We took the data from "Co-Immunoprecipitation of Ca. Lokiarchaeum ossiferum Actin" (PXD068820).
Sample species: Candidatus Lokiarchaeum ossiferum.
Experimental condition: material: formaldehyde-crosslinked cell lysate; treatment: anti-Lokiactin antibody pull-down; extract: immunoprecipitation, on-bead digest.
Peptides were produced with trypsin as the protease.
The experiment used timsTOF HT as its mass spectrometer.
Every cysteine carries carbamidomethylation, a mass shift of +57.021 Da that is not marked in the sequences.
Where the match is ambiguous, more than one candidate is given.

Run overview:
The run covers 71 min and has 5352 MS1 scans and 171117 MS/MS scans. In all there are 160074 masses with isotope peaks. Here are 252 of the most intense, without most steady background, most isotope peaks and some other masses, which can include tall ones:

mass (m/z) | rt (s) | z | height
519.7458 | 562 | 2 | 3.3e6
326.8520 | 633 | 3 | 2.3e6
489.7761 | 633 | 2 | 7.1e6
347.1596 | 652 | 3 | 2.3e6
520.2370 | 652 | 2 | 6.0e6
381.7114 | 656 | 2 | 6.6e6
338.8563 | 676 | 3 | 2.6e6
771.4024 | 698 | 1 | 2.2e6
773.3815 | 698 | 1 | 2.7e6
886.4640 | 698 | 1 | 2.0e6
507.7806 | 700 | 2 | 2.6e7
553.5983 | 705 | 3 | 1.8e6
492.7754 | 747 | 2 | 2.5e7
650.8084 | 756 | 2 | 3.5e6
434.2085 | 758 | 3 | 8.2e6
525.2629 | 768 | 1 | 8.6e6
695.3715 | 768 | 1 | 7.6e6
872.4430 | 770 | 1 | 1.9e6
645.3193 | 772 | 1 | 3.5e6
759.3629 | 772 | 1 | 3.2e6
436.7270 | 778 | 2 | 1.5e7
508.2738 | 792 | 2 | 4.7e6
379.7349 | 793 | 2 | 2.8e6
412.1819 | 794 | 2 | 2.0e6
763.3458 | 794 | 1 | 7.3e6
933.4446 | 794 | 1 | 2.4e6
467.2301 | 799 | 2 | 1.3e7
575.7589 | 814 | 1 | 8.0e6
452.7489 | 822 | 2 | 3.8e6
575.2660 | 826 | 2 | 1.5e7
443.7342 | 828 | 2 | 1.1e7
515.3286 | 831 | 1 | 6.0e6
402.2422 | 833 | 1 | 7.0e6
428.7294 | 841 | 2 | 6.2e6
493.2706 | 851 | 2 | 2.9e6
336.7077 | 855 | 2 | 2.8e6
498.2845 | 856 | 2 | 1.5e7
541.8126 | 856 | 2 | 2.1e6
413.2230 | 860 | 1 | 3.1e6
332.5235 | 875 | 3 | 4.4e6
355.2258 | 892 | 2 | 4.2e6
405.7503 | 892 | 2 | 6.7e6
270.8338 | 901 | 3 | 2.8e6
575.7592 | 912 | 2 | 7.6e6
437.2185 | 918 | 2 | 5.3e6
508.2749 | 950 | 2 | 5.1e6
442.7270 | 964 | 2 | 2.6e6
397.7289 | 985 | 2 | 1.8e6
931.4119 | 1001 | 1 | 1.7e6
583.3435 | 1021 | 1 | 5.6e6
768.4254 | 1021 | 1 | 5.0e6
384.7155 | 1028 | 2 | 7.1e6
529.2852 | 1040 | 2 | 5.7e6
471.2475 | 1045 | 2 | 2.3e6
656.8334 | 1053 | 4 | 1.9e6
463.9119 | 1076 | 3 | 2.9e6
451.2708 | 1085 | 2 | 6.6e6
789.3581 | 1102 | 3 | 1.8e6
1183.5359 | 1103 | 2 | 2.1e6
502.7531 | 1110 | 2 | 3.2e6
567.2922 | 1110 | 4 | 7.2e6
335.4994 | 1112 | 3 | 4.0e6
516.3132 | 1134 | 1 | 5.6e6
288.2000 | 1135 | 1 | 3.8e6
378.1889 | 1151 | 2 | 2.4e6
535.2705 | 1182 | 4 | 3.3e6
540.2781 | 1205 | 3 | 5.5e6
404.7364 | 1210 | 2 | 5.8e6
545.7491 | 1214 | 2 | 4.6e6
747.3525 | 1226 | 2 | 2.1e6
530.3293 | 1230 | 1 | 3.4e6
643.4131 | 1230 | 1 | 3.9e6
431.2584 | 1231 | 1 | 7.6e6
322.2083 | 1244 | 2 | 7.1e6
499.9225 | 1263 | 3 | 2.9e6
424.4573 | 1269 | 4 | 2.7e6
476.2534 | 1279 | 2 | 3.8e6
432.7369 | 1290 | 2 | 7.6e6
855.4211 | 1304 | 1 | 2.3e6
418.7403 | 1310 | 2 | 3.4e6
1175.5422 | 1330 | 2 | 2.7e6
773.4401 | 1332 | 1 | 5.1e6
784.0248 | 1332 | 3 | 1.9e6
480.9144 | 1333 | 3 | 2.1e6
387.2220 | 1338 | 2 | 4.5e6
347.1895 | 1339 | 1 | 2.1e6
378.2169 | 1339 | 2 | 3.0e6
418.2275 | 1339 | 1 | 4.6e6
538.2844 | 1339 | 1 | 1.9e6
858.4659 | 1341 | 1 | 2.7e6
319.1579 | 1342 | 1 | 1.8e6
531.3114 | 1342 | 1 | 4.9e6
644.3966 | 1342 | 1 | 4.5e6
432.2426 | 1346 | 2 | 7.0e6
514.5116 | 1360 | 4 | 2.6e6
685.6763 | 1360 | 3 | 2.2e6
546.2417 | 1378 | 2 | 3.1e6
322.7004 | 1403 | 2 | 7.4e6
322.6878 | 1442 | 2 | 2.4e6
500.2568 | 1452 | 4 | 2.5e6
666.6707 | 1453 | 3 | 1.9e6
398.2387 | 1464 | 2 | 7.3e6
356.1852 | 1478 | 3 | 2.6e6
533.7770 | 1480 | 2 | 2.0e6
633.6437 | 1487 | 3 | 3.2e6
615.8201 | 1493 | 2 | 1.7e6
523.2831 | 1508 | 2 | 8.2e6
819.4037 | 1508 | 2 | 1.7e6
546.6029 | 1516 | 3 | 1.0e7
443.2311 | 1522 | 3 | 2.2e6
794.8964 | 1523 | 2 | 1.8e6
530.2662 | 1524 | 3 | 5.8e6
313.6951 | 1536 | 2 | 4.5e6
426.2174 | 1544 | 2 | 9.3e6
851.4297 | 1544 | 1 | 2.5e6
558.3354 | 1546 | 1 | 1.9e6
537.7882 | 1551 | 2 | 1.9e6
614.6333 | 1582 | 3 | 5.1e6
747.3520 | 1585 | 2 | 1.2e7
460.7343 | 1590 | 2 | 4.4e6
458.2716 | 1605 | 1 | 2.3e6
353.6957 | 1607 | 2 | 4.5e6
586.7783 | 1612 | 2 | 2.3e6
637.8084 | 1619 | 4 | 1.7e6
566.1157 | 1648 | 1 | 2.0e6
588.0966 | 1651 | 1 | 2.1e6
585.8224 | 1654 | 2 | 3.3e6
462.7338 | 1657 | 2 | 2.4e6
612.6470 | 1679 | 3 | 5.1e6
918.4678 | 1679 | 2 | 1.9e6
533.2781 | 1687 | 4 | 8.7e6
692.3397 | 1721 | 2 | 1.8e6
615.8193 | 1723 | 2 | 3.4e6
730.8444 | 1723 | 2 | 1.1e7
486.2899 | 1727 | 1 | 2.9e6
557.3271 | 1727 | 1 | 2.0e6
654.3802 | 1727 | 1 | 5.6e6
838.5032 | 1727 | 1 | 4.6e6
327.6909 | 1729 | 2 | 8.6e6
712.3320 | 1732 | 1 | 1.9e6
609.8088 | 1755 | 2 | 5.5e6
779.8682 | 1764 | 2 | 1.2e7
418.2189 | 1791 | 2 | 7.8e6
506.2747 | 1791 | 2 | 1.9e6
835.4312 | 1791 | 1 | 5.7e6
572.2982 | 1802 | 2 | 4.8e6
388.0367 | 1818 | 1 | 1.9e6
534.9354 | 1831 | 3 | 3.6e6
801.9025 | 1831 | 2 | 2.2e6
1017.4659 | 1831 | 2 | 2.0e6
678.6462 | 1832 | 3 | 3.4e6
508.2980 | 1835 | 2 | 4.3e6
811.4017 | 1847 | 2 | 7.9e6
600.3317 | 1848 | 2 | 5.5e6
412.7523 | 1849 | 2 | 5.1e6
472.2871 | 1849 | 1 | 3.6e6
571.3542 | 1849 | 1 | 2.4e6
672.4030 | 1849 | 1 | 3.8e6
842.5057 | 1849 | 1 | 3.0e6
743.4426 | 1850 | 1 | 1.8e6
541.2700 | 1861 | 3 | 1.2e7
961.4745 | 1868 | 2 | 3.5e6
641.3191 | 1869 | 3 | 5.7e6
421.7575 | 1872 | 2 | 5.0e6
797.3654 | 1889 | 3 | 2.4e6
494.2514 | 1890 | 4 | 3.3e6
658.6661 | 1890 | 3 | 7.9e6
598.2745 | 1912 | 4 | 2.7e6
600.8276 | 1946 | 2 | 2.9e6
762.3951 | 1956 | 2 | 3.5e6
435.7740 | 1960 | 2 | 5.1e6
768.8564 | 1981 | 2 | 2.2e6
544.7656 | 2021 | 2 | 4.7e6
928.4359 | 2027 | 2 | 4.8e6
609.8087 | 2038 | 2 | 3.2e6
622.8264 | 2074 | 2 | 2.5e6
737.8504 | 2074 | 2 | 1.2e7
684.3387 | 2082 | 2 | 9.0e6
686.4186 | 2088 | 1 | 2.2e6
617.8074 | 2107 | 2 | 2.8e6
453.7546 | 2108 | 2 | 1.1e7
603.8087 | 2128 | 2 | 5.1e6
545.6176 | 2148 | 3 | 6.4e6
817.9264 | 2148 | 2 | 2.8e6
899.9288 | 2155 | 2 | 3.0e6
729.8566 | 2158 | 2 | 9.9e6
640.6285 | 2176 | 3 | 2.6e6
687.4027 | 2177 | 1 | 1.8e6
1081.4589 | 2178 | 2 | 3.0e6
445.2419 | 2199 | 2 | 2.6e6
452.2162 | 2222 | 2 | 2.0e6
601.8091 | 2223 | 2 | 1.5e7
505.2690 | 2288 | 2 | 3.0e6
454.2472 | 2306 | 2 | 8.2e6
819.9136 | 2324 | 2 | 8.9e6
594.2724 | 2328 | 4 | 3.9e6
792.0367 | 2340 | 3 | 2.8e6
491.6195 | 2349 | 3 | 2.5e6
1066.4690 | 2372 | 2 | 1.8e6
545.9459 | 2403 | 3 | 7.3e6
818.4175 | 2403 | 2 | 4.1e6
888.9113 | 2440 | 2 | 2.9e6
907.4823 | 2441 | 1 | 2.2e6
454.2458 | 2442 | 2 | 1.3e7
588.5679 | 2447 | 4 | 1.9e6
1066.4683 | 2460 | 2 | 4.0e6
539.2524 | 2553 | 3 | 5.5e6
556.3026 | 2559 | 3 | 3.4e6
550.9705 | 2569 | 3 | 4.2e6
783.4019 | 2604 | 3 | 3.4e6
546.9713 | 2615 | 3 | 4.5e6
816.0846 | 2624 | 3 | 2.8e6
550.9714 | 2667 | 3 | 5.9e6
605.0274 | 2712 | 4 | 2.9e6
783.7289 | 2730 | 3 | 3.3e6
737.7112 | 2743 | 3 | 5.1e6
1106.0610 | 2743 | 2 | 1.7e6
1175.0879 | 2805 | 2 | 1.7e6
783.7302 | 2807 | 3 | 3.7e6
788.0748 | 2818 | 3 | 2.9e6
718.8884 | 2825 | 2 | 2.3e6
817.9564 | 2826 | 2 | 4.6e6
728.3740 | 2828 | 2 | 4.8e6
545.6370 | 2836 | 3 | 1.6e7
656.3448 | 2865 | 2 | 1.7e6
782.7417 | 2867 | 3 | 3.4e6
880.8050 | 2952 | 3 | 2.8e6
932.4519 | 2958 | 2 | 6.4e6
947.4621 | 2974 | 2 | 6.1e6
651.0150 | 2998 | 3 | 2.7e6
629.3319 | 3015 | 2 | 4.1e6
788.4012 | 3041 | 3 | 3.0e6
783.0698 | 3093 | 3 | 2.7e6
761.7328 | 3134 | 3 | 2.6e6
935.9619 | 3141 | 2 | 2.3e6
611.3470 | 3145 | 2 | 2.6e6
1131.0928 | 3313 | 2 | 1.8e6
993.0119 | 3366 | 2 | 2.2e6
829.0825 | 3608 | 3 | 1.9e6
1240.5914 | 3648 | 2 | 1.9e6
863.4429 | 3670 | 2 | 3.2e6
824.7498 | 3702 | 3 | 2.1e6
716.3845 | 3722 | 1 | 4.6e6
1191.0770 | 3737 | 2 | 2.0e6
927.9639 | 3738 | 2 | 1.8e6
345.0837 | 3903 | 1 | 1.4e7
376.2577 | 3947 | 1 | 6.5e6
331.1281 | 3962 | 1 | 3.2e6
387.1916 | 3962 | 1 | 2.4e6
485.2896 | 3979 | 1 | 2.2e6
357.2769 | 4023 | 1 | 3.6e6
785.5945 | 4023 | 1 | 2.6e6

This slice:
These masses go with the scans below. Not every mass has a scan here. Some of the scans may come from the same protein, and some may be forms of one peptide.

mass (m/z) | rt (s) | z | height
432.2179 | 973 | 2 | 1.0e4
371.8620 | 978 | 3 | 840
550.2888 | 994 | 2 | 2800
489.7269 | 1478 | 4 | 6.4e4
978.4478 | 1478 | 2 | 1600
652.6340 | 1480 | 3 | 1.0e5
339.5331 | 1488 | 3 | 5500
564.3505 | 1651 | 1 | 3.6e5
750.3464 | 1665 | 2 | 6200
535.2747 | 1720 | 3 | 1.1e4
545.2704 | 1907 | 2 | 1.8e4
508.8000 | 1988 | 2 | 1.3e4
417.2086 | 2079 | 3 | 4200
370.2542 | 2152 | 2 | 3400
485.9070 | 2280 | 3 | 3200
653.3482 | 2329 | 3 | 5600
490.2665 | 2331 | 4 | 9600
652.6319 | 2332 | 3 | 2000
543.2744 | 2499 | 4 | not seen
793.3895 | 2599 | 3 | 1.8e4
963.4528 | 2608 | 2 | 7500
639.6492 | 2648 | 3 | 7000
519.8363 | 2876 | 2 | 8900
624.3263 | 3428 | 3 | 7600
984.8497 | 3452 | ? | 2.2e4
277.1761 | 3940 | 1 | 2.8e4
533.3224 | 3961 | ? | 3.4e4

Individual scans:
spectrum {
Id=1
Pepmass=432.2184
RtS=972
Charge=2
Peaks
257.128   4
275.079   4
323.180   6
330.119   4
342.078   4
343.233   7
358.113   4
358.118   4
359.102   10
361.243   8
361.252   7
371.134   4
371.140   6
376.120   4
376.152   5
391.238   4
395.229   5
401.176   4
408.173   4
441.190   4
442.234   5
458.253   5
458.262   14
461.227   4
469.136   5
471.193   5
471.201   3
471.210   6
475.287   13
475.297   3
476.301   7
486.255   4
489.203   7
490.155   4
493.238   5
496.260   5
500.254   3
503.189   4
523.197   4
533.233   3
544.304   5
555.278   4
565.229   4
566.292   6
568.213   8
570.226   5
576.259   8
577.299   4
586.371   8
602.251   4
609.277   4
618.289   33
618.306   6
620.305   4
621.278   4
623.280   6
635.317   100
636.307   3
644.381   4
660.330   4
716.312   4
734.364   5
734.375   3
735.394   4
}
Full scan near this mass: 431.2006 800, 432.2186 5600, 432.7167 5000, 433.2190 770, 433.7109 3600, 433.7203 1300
Best hit: EVCNTIK
Probability: 65%
From: Large ribosomal subunit protein uL22 (rpl22, A0ABY6HUU2), if the peptide is right
Interpreted peaks:
361.243	y3
475.287	y4
635.317	y5
734.375	y6
503.189	b4
343.233	y3-H2O
458.262	y4-NH3
618.289	y5-NH3
371.140	b3-H2O
275.079	internal-CN

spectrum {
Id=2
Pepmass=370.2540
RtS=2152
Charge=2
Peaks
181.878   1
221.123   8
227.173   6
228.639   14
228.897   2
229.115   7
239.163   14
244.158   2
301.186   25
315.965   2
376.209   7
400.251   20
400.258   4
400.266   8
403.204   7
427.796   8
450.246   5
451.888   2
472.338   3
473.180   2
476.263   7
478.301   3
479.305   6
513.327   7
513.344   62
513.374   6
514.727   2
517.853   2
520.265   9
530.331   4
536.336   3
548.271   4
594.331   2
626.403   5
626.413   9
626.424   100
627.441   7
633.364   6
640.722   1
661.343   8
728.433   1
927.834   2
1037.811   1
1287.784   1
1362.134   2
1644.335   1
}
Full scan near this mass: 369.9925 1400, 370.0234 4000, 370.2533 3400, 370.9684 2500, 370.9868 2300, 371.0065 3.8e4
Best hit: ILLVGPK
Probability: 95%
From: UBC core domain-containing protein (NEF87_002994, A0ABY6HW80)
Interpreted peaks:
301.186	y3
400.258	y4
513.344	y5
626.424	y6
227.173	b2

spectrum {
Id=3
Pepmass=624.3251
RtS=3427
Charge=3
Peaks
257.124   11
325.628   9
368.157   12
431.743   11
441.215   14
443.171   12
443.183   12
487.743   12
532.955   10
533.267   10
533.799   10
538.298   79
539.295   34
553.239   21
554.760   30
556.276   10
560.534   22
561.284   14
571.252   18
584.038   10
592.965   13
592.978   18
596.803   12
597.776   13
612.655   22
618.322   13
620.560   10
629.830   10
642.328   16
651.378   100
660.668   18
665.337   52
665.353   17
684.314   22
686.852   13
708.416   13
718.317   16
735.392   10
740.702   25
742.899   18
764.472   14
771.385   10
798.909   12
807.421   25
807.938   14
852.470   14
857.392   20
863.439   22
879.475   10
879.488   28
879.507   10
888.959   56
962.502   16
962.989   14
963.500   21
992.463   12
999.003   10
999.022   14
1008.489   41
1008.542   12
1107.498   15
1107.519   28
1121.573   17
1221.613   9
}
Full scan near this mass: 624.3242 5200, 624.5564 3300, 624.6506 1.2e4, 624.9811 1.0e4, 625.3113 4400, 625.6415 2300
Best hit: TYRPFPTEDILSYIR
Probability: 90%
From: Ketoisovalerate oxidoreductase subunit VorA (NEF87_002421, A0ABY6HRK0)
Interpreted peaks:
538.298	y4
651.378	y5
764.472	y6
879.488	y7
1008.542	y8
665.337	b5
863.439	b7
1107.519	b9
431.743	y7-NH3++
487.743	b8-H2O++
618.322	precursor-H2O+++

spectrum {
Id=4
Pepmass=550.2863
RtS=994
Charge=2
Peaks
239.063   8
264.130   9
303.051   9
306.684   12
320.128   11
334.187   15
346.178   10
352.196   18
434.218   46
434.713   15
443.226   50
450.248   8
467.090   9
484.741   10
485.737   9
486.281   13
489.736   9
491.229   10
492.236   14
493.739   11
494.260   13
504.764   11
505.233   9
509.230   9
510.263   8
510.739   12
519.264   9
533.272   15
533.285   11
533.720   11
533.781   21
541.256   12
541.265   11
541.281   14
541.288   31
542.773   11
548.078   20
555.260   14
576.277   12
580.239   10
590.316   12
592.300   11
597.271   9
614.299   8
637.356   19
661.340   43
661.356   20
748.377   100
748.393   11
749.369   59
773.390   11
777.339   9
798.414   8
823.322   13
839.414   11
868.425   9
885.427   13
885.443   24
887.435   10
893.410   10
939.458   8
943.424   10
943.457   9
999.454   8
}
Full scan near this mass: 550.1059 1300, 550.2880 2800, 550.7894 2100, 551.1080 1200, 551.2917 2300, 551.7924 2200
Best hit: ITHSAVMQGR
Probability: 99%
From: Large ribosomal subunit protein uL22 (rpl22, A0ABY6HUU2)
Interpreted peaks:
491.229	y4
590.316	y5
661.340	y6
748.377	y7
885.443	y8
443.226	y8++
493.739	y9++
352.196	b3
510.263	b5
868.425	b8
434.713	b8++
434.218	y8-H2O++
484.741	y9-H2O++
334.187	b3-H2O
541.281	precursor-H2O++

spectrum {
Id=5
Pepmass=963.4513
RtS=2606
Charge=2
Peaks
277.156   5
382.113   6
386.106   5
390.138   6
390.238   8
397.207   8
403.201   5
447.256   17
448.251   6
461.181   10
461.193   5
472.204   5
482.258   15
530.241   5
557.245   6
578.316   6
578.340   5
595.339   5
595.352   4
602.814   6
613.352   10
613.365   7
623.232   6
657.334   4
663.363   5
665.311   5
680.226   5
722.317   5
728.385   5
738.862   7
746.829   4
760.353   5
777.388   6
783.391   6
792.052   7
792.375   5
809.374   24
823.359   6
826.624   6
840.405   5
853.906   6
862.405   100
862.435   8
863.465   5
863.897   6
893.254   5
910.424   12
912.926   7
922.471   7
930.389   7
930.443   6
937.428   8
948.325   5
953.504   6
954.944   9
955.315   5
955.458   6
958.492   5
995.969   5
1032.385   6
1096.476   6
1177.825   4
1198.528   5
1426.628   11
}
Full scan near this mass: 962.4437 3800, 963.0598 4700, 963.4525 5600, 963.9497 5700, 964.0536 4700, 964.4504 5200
Best hit: not identified

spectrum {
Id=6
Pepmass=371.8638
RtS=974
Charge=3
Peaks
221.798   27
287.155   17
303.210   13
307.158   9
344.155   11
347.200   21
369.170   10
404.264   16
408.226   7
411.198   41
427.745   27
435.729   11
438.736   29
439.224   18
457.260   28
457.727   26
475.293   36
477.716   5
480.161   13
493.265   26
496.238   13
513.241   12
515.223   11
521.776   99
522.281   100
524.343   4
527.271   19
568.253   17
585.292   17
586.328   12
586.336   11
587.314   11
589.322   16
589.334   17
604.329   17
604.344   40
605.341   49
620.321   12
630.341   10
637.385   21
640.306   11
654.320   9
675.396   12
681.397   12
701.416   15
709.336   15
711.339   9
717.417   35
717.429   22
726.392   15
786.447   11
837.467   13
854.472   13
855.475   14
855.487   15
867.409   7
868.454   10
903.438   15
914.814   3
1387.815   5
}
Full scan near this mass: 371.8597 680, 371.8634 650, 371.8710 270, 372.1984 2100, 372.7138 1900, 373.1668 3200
Best hit: AGMHLEATRK
Probability: 99%
From: N-acetyltransferase domain-containing protein (NEF87_002020, A0ABY6HQE9)
Interpreted peaks:
303.210	y2
404.264	y3
475.293	y4
604.344	y5
717.429	y6
854.472	y7
427.745	y7++
493.265	y8++
521.776	y9++
586.328	y5-H2O
587.314	y5-NH3
837.467	y7-NH3
522.281	y9++ isotope
855.475	y7 isotope

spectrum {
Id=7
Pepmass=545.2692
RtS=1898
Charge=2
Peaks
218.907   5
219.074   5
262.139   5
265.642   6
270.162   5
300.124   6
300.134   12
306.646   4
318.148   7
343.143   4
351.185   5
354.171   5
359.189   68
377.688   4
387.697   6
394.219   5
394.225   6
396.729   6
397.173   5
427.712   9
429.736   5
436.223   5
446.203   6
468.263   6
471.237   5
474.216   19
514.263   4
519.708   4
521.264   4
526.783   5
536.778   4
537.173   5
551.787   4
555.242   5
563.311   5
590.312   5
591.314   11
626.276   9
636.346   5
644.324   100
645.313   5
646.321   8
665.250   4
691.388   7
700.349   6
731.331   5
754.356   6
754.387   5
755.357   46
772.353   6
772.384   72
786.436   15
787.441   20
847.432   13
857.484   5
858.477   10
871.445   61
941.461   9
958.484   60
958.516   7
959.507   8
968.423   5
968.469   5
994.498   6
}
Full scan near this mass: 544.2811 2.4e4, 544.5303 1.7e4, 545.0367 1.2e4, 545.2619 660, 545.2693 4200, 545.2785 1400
Best hit: MSVQGLDPDK
Probability: 99%
From: Large ribosomal subunit protein uL22 (rpl22, A0ABY6HUU2)
Interpreted peaks:
262.139	y2
359.189	y3
474.216	y4
644.324	y6
772.384	y7
871.445	y8
436.223	y8++
958.484	y9
219.074	b2
318.148	b3
446.203	b4
731.331	b7
754.387	y7-H2O
755.357	y7-NH3
377.688	y7-H2O++
427.712	y8-NH3++
941.461	y9-NH3
471.237	y9-NH3++
300.134	b3-H2O

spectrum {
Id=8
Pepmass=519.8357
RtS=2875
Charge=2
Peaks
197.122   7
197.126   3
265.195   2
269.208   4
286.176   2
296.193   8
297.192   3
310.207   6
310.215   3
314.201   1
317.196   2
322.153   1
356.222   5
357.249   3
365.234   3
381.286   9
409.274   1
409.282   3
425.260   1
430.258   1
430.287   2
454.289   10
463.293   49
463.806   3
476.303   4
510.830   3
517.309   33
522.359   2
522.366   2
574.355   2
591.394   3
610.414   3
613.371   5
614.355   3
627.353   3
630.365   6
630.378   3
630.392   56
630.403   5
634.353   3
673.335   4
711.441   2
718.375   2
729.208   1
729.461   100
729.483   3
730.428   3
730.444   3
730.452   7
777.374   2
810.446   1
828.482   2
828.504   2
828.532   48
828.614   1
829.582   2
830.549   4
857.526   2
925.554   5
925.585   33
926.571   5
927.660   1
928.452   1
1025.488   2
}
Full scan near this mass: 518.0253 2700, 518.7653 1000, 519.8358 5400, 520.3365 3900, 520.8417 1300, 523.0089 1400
Best hit: IPVVLSIAAR
Probability: 99%
From: Ketoisovalerate oxidoreductase subunit VorA (NEF87_002421, A0ABY6HRK0)
Interpreted peaks:
317.196	y3
517.309	y5
630.392	y6
729.461	y7
365.234	y7++
828.532	y8
925.585	y9
463.293	y9++
310.215	b3
409.282	b4
522.366	b5
613.371	y6-NH3
454.289	y9-H2O++
591.394	b6-H2O
381.286	a4
510.830	precursor-H2O++

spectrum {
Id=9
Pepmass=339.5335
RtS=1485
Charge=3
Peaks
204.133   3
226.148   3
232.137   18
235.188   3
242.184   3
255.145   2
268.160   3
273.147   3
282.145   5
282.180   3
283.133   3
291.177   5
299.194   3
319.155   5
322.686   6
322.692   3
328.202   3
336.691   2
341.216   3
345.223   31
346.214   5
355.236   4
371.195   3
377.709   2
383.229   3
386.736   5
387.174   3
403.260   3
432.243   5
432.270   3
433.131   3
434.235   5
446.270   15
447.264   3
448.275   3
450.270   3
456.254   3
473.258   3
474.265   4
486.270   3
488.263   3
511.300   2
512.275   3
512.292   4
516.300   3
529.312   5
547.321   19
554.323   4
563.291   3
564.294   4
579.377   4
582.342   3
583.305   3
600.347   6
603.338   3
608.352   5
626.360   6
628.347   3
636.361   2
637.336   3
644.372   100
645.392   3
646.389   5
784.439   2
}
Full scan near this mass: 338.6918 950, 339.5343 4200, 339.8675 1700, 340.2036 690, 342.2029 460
Best hit: MIKPTTIGR
Probability: 99%
From: N-acetyltransferase domain-containing protein (NEF87_002020, A0ABY6HQE9)
Interpreted peaks:
232.137	y2
345.223	y3
446.270	y4
547.321	y5
644.372	y6
322.692	y6++
386.736	y7++
336.691	b6++
328.202	y3-NH3
529.312	y5-H2O
626.360	y6-H2O
242.184	internal-IK

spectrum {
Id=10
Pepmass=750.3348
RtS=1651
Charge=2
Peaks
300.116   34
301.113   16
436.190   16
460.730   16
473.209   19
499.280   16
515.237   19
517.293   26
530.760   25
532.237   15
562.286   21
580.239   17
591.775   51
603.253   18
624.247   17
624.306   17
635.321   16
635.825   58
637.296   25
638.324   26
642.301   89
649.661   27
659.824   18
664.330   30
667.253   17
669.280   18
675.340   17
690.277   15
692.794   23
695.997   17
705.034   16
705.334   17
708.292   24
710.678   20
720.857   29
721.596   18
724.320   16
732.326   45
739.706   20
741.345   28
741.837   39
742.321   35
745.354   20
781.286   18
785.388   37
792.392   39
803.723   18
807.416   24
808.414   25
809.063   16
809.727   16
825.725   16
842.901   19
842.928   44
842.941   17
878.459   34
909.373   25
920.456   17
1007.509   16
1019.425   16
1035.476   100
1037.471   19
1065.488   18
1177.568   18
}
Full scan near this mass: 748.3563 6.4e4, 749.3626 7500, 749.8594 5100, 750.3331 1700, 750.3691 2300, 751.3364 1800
Best hit: DTTFDQQM[+15.9949]EQIK
Probability: 99%
From: Ketoisovalerate oxidoreductase subunit VorA (NEF87_002421, A0ABY6HRK0)
Interpreted peaks:
517.293	y4
664.330	y5
792.392	y6
920.456	y7
460.730	y7++
1035.476	y8
591.775	y9++
642.301	y10++
708.292	b6
499.280	y4-H2O
300.116	b3-H2O
690.277	b6-H2O
741.837	precursor-NH3++

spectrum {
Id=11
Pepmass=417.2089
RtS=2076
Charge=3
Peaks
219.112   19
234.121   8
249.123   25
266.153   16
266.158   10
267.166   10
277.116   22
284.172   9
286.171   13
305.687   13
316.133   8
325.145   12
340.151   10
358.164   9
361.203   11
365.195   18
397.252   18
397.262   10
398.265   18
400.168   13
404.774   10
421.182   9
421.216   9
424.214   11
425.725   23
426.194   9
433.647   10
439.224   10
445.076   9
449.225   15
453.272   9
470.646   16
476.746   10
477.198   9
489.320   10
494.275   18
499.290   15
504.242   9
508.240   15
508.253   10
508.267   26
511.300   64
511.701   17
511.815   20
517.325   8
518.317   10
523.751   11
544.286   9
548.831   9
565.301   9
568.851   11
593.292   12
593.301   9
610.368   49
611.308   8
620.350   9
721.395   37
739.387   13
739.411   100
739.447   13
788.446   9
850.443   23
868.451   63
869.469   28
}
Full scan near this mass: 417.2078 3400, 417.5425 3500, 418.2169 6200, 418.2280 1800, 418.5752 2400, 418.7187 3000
Best hit: YAFEEVNLHK
Probability: 99%
From: N-acetyltransferase domain-containing protein (NEF87_002020, A0ABY6HQE9)
Interpreted peaks:
284.172	y2
397.252	y3
511.300	y4
610.368	y5
305.687	y5++
739.411	y6
868.451	y7
508.267	y8++
494.275	y4-NH3
721.395	y6-H2O
361.203	y6-H2O++
850.443	y7-H2O
425.725	y7-H2O++
219.112	internal-AF
340.151	internal-EEV-H2O
358.164	internal-EEV
365.195	internal-NLH
477.198	internal-AFEE

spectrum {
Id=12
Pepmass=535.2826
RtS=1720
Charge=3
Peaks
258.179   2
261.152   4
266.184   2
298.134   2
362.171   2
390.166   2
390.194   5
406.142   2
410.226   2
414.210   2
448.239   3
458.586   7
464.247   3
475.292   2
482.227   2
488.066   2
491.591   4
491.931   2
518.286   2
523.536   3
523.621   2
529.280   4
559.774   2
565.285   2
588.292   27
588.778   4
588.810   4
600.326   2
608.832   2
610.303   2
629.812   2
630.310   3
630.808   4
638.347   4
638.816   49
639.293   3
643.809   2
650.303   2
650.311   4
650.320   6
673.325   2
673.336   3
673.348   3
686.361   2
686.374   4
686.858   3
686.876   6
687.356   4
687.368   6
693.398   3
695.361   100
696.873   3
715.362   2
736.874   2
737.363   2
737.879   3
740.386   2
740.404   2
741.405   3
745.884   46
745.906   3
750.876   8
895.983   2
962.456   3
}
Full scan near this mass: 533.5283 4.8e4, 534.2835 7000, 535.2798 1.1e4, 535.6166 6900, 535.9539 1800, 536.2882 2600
Best hit: LTITGRPNTPYEGGK
Probability: 99%
From: UBC core domain-containing protein (NEF87_003384, A0ABY6HXC4)
Interpreted peaks:
261.152	y3
390.194	y4
650.311	y6
962.456	y9
559.774	y10++
588.292	y11++
638.816	y12++
695.361	y13++
745.884	y14++
629.812	y12-H2O++
630.310	y12-NH3++
686.361	y13-H2O++
686.858	y13-NH3++
736.874	y14-H2O++
737.363	y14-NH3++
529.280	precursor-H2O+++
362.171	internal-TPY
390.166	internal-PYE
630.808	y12-NH3++ isotope
687.356	y13-NH3++ isotope

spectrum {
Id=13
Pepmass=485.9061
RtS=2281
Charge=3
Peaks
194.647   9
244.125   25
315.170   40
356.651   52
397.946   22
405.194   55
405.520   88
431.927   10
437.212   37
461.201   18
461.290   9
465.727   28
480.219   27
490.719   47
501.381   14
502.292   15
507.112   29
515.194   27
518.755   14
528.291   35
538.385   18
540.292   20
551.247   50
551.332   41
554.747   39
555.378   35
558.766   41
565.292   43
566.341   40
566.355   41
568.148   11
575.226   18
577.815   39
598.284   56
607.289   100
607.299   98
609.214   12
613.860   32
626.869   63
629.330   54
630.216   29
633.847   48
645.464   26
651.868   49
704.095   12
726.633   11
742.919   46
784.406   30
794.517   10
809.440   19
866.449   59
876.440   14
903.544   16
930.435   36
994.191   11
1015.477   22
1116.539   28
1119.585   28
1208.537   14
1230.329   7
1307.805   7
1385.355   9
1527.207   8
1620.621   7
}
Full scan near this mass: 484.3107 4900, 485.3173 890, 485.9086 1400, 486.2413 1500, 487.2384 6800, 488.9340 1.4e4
Best hit: LEPWGM[+15.9949]SVDHLR
Probability: 90%
From: UBC core domain-containing protein (NEF87_003384, A0ABY6HXC4)
Interpreted peaks:
540.292	y4
437.212	y7++
930.435	y8
465.727	y8++
1116.539	y9
558.766	y9++
607.289	y10++
405.194	y10+++
866.449	y8-CH4SO
598.284	y10-H2O++

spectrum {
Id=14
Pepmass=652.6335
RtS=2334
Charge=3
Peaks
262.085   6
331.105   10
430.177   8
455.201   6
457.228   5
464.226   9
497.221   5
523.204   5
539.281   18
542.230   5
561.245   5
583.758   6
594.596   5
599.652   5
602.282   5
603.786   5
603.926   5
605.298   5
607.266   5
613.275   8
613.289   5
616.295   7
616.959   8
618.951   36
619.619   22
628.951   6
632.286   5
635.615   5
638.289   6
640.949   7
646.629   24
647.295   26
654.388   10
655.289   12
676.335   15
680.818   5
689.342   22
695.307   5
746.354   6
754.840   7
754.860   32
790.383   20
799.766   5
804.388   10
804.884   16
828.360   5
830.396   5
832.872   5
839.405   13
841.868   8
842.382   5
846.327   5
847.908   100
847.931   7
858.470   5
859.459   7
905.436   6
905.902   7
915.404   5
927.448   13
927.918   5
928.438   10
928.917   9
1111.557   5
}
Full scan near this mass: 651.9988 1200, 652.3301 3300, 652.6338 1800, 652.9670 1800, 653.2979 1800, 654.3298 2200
Best hit: TCSVMHEALHNHYTQK
Probability: 99%
Interpreted peaks:
539.281	y4
676.335	y5
790.383	y6
927.448	y7
464.226	y7++
1111.557	y9
689.342	y11++
754.860	y12++
804.388	y13++
847.908	y14++
927.918	y15++
618.951	y15+++
262.085	b2
583.758	b10++
680.818	y11-NH3++
746.354	y12-NH3++
839.405	y14-NH3++
331.105	b3-H2O
430.177	b4-H2O
646.629	precursor-H2O+++
804.884	y13++ isotope

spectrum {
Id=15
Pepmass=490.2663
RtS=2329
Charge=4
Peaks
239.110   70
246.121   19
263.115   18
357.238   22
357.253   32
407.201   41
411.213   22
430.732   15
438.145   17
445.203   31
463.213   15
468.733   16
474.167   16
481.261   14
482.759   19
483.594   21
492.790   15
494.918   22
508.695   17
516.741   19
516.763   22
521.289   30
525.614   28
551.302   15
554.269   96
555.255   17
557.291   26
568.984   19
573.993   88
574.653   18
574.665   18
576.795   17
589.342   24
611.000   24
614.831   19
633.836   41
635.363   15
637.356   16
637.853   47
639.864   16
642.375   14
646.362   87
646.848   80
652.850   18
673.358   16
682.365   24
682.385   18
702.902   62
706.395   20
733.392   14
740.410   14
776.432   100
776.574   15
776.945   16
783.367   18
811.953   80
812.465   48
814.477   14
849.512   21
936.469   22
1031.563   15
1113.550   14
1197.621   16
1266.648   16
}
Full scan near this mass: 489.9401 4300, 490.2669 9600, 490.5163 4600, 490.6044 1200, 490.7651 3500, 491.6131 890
Best hit: THPAFINGDRIELHPLK
Probability: 99%
From: N-acetyltransferase domain-containing protein (NEF87_002020, A0ABY6HQE9)
Interpreted peaks:
357.253	y3
849.512	y7
589.342	y10++
646.362	y11++
702.902	y12++
776.432	y13++
811.953	y14++
573.993	y15+++
239.110	b2
407.201	b4
554.269	b5
637.356	y11-H2O++
637.853	y11-NH3++

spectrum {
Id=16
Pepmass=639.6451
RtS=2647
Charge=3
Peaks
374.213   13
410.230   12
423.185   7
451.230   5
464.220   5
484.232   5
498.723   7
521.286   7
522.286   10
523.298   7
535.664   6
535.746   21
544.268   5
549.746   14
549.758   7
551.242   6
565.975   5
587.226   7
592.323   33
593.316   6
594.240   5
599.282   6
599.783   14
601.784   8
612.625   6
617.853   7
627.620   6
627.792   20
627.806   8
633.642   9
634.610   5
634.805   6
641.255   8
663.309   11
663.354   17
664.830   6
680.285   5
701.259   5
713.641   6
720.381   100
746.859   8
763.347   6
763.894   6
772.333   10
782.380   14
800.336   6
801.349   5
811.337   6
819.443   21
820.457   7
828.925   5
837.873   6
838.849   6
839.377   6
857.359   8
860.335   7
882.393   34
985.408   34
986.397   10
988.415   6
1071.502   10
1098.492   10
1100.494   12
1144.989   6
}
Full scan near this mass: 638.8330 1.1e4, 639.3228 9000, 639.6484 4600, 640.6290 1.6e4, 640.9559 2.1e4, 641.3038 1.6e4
Best hit: MESEHSVGAGLVGAAFAGAR
Probability: 99%
From: Ketoisovalerate oxidoreductase subunit VorA (NEF87_002421, A0ABY6HRK0)
Interpreted peaks:
374.213	y4
521.286	y5
592.323	y6
663.354	y7
720.381	y8
819.443	y9
410.230	y9++
828.925	y18++
701.259	b6
800.336	b7
857.359	b8
985.408	b10
1098.492	b11
549.746	b11++
599.282	b12++
627.792	b13++
663.309	b14++
522.286	y12-NH3++
763.347	b16-H2O++
772.333	a7
633.642	precursor-H2O+++

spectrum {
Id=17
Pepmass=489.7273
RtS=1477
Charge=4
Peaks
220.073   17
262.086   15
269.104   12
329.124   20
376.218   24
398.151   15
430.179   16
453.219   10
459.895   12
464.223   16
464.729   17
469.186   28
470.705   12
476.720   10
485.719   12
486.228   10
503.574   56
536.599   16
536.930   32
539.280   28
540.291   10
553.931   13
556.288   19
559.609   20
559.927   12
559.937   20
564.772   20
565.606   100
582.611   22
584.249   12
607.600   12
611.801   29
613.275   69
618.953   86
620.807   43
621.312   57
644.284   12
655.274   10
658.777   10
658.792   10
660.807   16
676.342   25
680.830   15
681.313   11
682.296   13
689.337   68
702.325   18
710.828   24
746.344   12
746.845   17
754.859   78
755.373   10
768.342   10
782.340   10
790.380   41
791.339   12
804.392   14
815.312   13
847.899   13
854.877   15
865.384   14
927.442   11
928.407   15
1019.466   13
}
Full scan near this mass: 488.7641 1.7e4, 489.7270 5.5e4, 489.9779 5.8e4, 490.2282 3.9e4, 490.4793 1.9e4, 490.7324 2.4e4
Same neutral mass as scan 14, in a different charge state, but 14 min earlier. The peaks in common include scan 14's y6, y7, y7++, y11++, y12++, y13++, y14++ and y15+++.
Best hit: TCSVMHEALHNHYTQK
Probability: 99%
Interpreted peaks:
376.218	y3
539.280	y4
676.342	y5
790.380	y6
927.442	y7
464.223	y7++
556.288	y9++
620.807	y10++
689.337	y11++
459.895	y11+++
754.859	y12++
503.574	y12+++
804.392	y13++
536.599	y13+++
847.899	y14++
565.606	y14+++
618.953	y15+++
262.086	b2
611.801	y10-H2O++
680.830	y11-NH3++
746.344	y12-NH3++
430.179	b4-H2O
782.340	b13-NH3++
269.104	internal-MH
398.151	internal-MHE
469.186	internal-MHEA
464.729	y7++ isotope
621.312	y10++ isotope
746.845	y12-NH3++ isotope

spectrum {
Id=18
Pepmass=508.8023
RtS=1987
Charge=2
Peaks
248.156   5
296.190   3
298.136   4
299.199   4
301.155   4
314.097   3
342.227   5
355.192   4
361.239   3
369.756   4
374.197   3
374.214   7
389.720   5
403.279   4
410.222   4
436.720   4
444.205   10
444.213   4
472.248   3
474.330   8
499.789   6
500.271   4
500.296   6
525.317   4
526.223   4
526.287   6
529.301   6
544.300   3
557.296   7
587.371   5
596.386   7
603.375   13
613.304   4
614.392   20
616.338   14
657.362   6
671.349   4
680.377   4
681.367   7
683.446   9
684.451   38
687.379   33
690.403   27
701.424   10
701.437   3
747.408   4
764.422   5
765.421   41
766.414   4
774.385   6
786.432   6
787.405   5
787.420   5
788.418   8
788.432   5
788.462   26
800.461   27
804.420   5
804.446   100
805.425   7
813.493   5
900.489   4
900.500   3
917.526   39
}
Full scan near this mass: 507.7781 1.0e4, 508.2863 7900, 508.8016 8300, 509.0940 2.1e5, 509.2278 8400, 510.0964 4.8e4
Best hit: VLNSEILTK
Probability: 99%
From: Uncharacterized protein (NEF87_004807, A0ABY6I074)
Interpreted peaks:
248.156	y2
361.239	y3
474.330	y4
603.375	y5
690.403	y6
804.446	y7
917.526	y8
786.432	y7-H2O
787.420	y7-NH3
900.500	y8-NH3
499.789	precursor-H2O++
500.296	precursor-NH3++
444.205	internal-LNSE

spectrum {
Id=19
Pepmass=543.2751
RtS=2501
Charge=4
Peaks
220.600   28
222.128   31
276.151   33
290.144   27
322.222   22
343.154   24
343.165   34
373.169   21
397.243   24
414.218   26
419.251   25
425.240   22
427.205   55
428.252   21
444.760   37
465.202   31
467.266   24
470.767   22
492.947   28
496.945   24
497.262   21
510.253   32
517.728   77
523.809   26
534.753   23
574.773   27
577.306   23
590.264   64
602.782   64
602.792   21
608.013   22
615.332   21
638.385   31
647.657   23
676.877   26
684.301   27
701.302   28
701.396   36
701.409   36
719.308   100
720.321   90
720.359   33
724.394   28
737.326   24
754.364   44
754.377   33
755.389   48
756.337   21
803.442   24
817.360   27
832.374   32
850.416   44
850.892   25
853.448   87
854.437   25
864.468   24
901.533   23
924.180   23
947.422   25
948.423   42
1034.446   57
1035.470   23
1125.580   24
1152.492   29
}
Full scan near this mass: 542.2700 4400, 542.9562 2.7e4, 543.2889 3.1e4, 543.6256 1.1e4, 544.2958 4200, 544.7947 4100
Best hit: VDQKPIGDIGLSDIEYHDR
Probability: 99%
From: N-acetyltransferase domain-containing protein (NEF87_002020, A0ABY6HQE9)
Interpreted peaks:
290.144	y2
427.205	y3
590.264	y4
719.308	y5
947.422	y7
1034.446	y8
517.728	y8++
602.782	y10++
850.416	y15++
343.165	b3
853.448	b8
701.302	y5-H2O
465.202	y7-H2O++
373.169	internal-GLSD

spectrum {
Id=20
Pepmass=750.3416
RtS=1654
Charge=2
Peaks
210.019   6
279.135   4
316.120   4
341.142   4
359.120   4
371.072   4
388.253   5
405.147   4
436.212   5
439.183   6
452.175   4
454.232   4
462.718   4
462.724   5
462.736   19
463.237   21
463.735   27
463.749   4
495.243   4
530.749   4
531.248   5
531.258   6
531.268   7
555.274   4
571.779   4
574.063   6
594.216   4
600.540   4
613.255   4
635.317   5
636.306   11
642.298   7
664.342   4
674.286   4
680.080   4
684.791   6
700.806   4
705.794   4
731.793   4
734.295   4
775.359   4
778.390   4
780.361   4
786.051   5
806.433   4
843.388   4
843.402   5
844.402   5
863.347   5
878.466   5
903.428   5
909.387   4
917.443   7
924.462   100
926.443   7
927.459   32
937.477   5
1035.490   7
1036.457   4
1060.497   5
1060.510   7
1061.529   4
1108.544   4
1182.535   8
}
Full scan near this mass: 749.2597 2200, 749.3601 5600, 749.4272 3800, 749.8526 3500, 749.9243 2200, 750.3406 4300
Same precursor as scan 10 and at about the same time. Shared peaks include scan 10's y5, y8 and y10++.
Best hit: DTTFDQQM[+15.9949]EQIK
Probability: 90%
From: Ketoisovalerate oxidoreductase subunit VorA (NEF87_002421, A0ABY6HRK0)
Interpreted peaks:
388.253	y3
664.342	y5
1035.490	y8
1182.535	y9
642.298	y10++
775.359	y6-NH3
903.428	y7-NH3

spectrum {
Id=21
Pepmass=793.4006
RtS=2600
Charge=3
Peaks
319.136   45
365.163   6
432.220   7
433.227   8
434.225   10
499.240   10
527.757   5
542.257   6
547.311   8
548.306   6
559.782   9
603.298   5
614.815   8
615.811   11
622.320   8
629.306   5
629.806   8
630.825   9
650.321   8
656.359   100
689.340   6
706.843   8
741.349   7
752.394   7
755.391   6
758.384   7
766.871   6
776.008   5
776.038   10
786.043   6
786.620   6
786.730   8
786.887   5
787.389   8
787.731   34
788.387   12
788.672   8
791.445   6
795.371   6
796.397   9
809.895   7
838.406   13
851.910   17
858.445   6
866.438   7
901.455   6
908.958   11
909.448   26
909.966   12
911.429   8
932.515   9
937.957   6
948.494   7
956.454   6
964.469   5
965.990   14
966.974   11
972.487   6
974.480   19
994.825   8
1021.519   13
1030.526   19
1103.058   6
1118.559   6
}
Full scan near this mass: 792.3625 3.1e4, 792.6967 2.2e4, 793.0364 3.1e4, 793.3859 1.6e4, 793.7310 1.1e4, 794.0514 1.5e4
Best hit: NGFIQSLKDDPSQSTNVLSEAK
Probability: 40%
Interpreted peaks:
434.225	y4
547.311	y5
948.494	y9
630.825	y12++
866.438	y16++
909.966	y17++
1030.526	y19++
319.136	b3
432.220	b4
1118.559	b10
559.782	b10++
809.895	b15++
622.320	y12-NH3++
901.455	y17-NH3++
1021.519	y19-H2O++
629.306	b6-H2O
706.843	b13-H2O++
964.469	b18-NH3++
787.389	precursor-H2O+++
787.731	precursor-NH3+++

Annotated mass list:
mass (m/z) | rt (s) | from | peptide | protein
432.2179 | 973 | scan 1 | EVCNTIK (uncertain) | rpl22, if the peptide is right
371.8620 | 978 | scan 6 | AGMHLEATRK | N-acetyltransferase domain-containing protein (A0ABY6HQE9)
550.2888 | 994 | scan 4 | ITHSAVMQGR | rpl22
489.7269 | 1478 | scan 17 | TCSVMHEALHNHYTQK | -
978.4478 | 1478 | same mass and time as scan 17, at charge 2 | TCSVMHEALHNHYTQK | -
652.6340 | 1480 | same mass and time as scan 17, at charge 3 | TCSVMHEALHNHYTQK | -
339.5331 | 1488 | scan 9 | MIKPTTIGR | N-acetyltransferase domain-containing protein (A0ABY6HQE9)
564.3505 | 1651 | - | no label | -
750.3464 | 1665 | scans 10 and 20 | DTTFDQQM[+15.9949]EQIK | Ketoisovalerate oxidoreductase subunit VorA (A0ABY6HRK0)
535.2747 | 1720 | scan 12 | LTITGRPNTPYEGGK | UBC core domain-containing protein (A0ABY6HXC4)
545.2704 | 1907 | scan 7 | MSVQGLDPDK | rpl22
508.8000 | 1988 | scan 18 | VLNSEILTK | Uncharacterized protein (A0ABY6I074)
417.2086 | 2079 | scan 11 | YAFEEVNLHK | N-acetyltransferase domain-containing protein (A0ABY6HQE9)
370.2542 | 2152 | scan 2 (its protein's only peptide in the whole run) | ILLVGPK | UBC core domain-containing protein (A0ABY6HW80) (rests on one peptide)
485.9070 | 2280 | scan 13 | LEPWGM[+15.9949]SVDHLR | UBC core domain-containing protein (A0ABY6HXC4)
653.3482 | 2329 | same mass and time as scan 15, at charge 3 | THPAFINGDRIELHPLK | N-acetyltransferase domain-containing protein (A0ABY6HQE9)
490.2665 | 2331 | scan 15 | THPAFINGDRIELHPLK | N-acetyltransferase domain-containing protein (A0ABY6HQE9)
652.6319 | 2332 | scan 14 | TCSVMHEALHNHYTQK | -
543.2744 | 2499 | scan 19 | VDQKPIGDIGLSDIEYHDR | N-acetyltransferase domain-containing protein (A0ABY6HQE9)
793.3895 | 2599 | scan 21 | NGFIQSLKDDPSQSTNVLSEAK (only a guess) | -
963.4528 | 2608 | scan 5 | no label | -
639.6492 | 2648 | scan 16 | MESEHSVGAGLVGAAFAGAR | Ketoisovalerate oxidoreductase subunit VorA (A0ABY6HRK0)
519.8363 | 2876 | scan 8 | IPVVLSIAAR | Ketoisovalerate oxidoreductase subunit VorA (A0ABY6HRK0)
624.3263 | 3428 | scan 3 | TYRPFPTEDILSYIR | Ketoisovalerate oxidoreductase subunit VorA (A0ABY6HRK0)
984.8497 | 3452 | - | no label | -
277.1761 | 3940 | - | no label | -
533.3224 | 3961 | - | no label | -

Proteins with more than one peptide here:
- Scans 3, 8, 10, 16 and 20: 4 peptides of Ketoisovalerate oxidoreductase subunit VorA (NEF87_002421, A0ABY6HRK0). These scans cover residues 62-81, 106-115, 308-322 and 374-385 of its 430 residues.
- Scans 4 and 7: 2 peptides of Large ribosomal subunit protein uL22 (rpl22, A0ABY6HUU2). These scans cover residues 6-15 and 116-125 of its 155 residues. Scan 1 may belong here too.
- Scans 6, 9, 11, 15 and 19: 5 peptides of N-acetyltransferase domain-containing protein (NEF87_002020, A0ABY6HQE9). These scans cover residues 5-21, 43-51, 74-92, 121-130 and 149-158 of its 188 residues.
- Scans 12 and 13: 2 peptides of UBC core domain-containing protein (NEF87_003384, A0ABY6HXC4). These scans cover residues 29-55 of its 176 residues.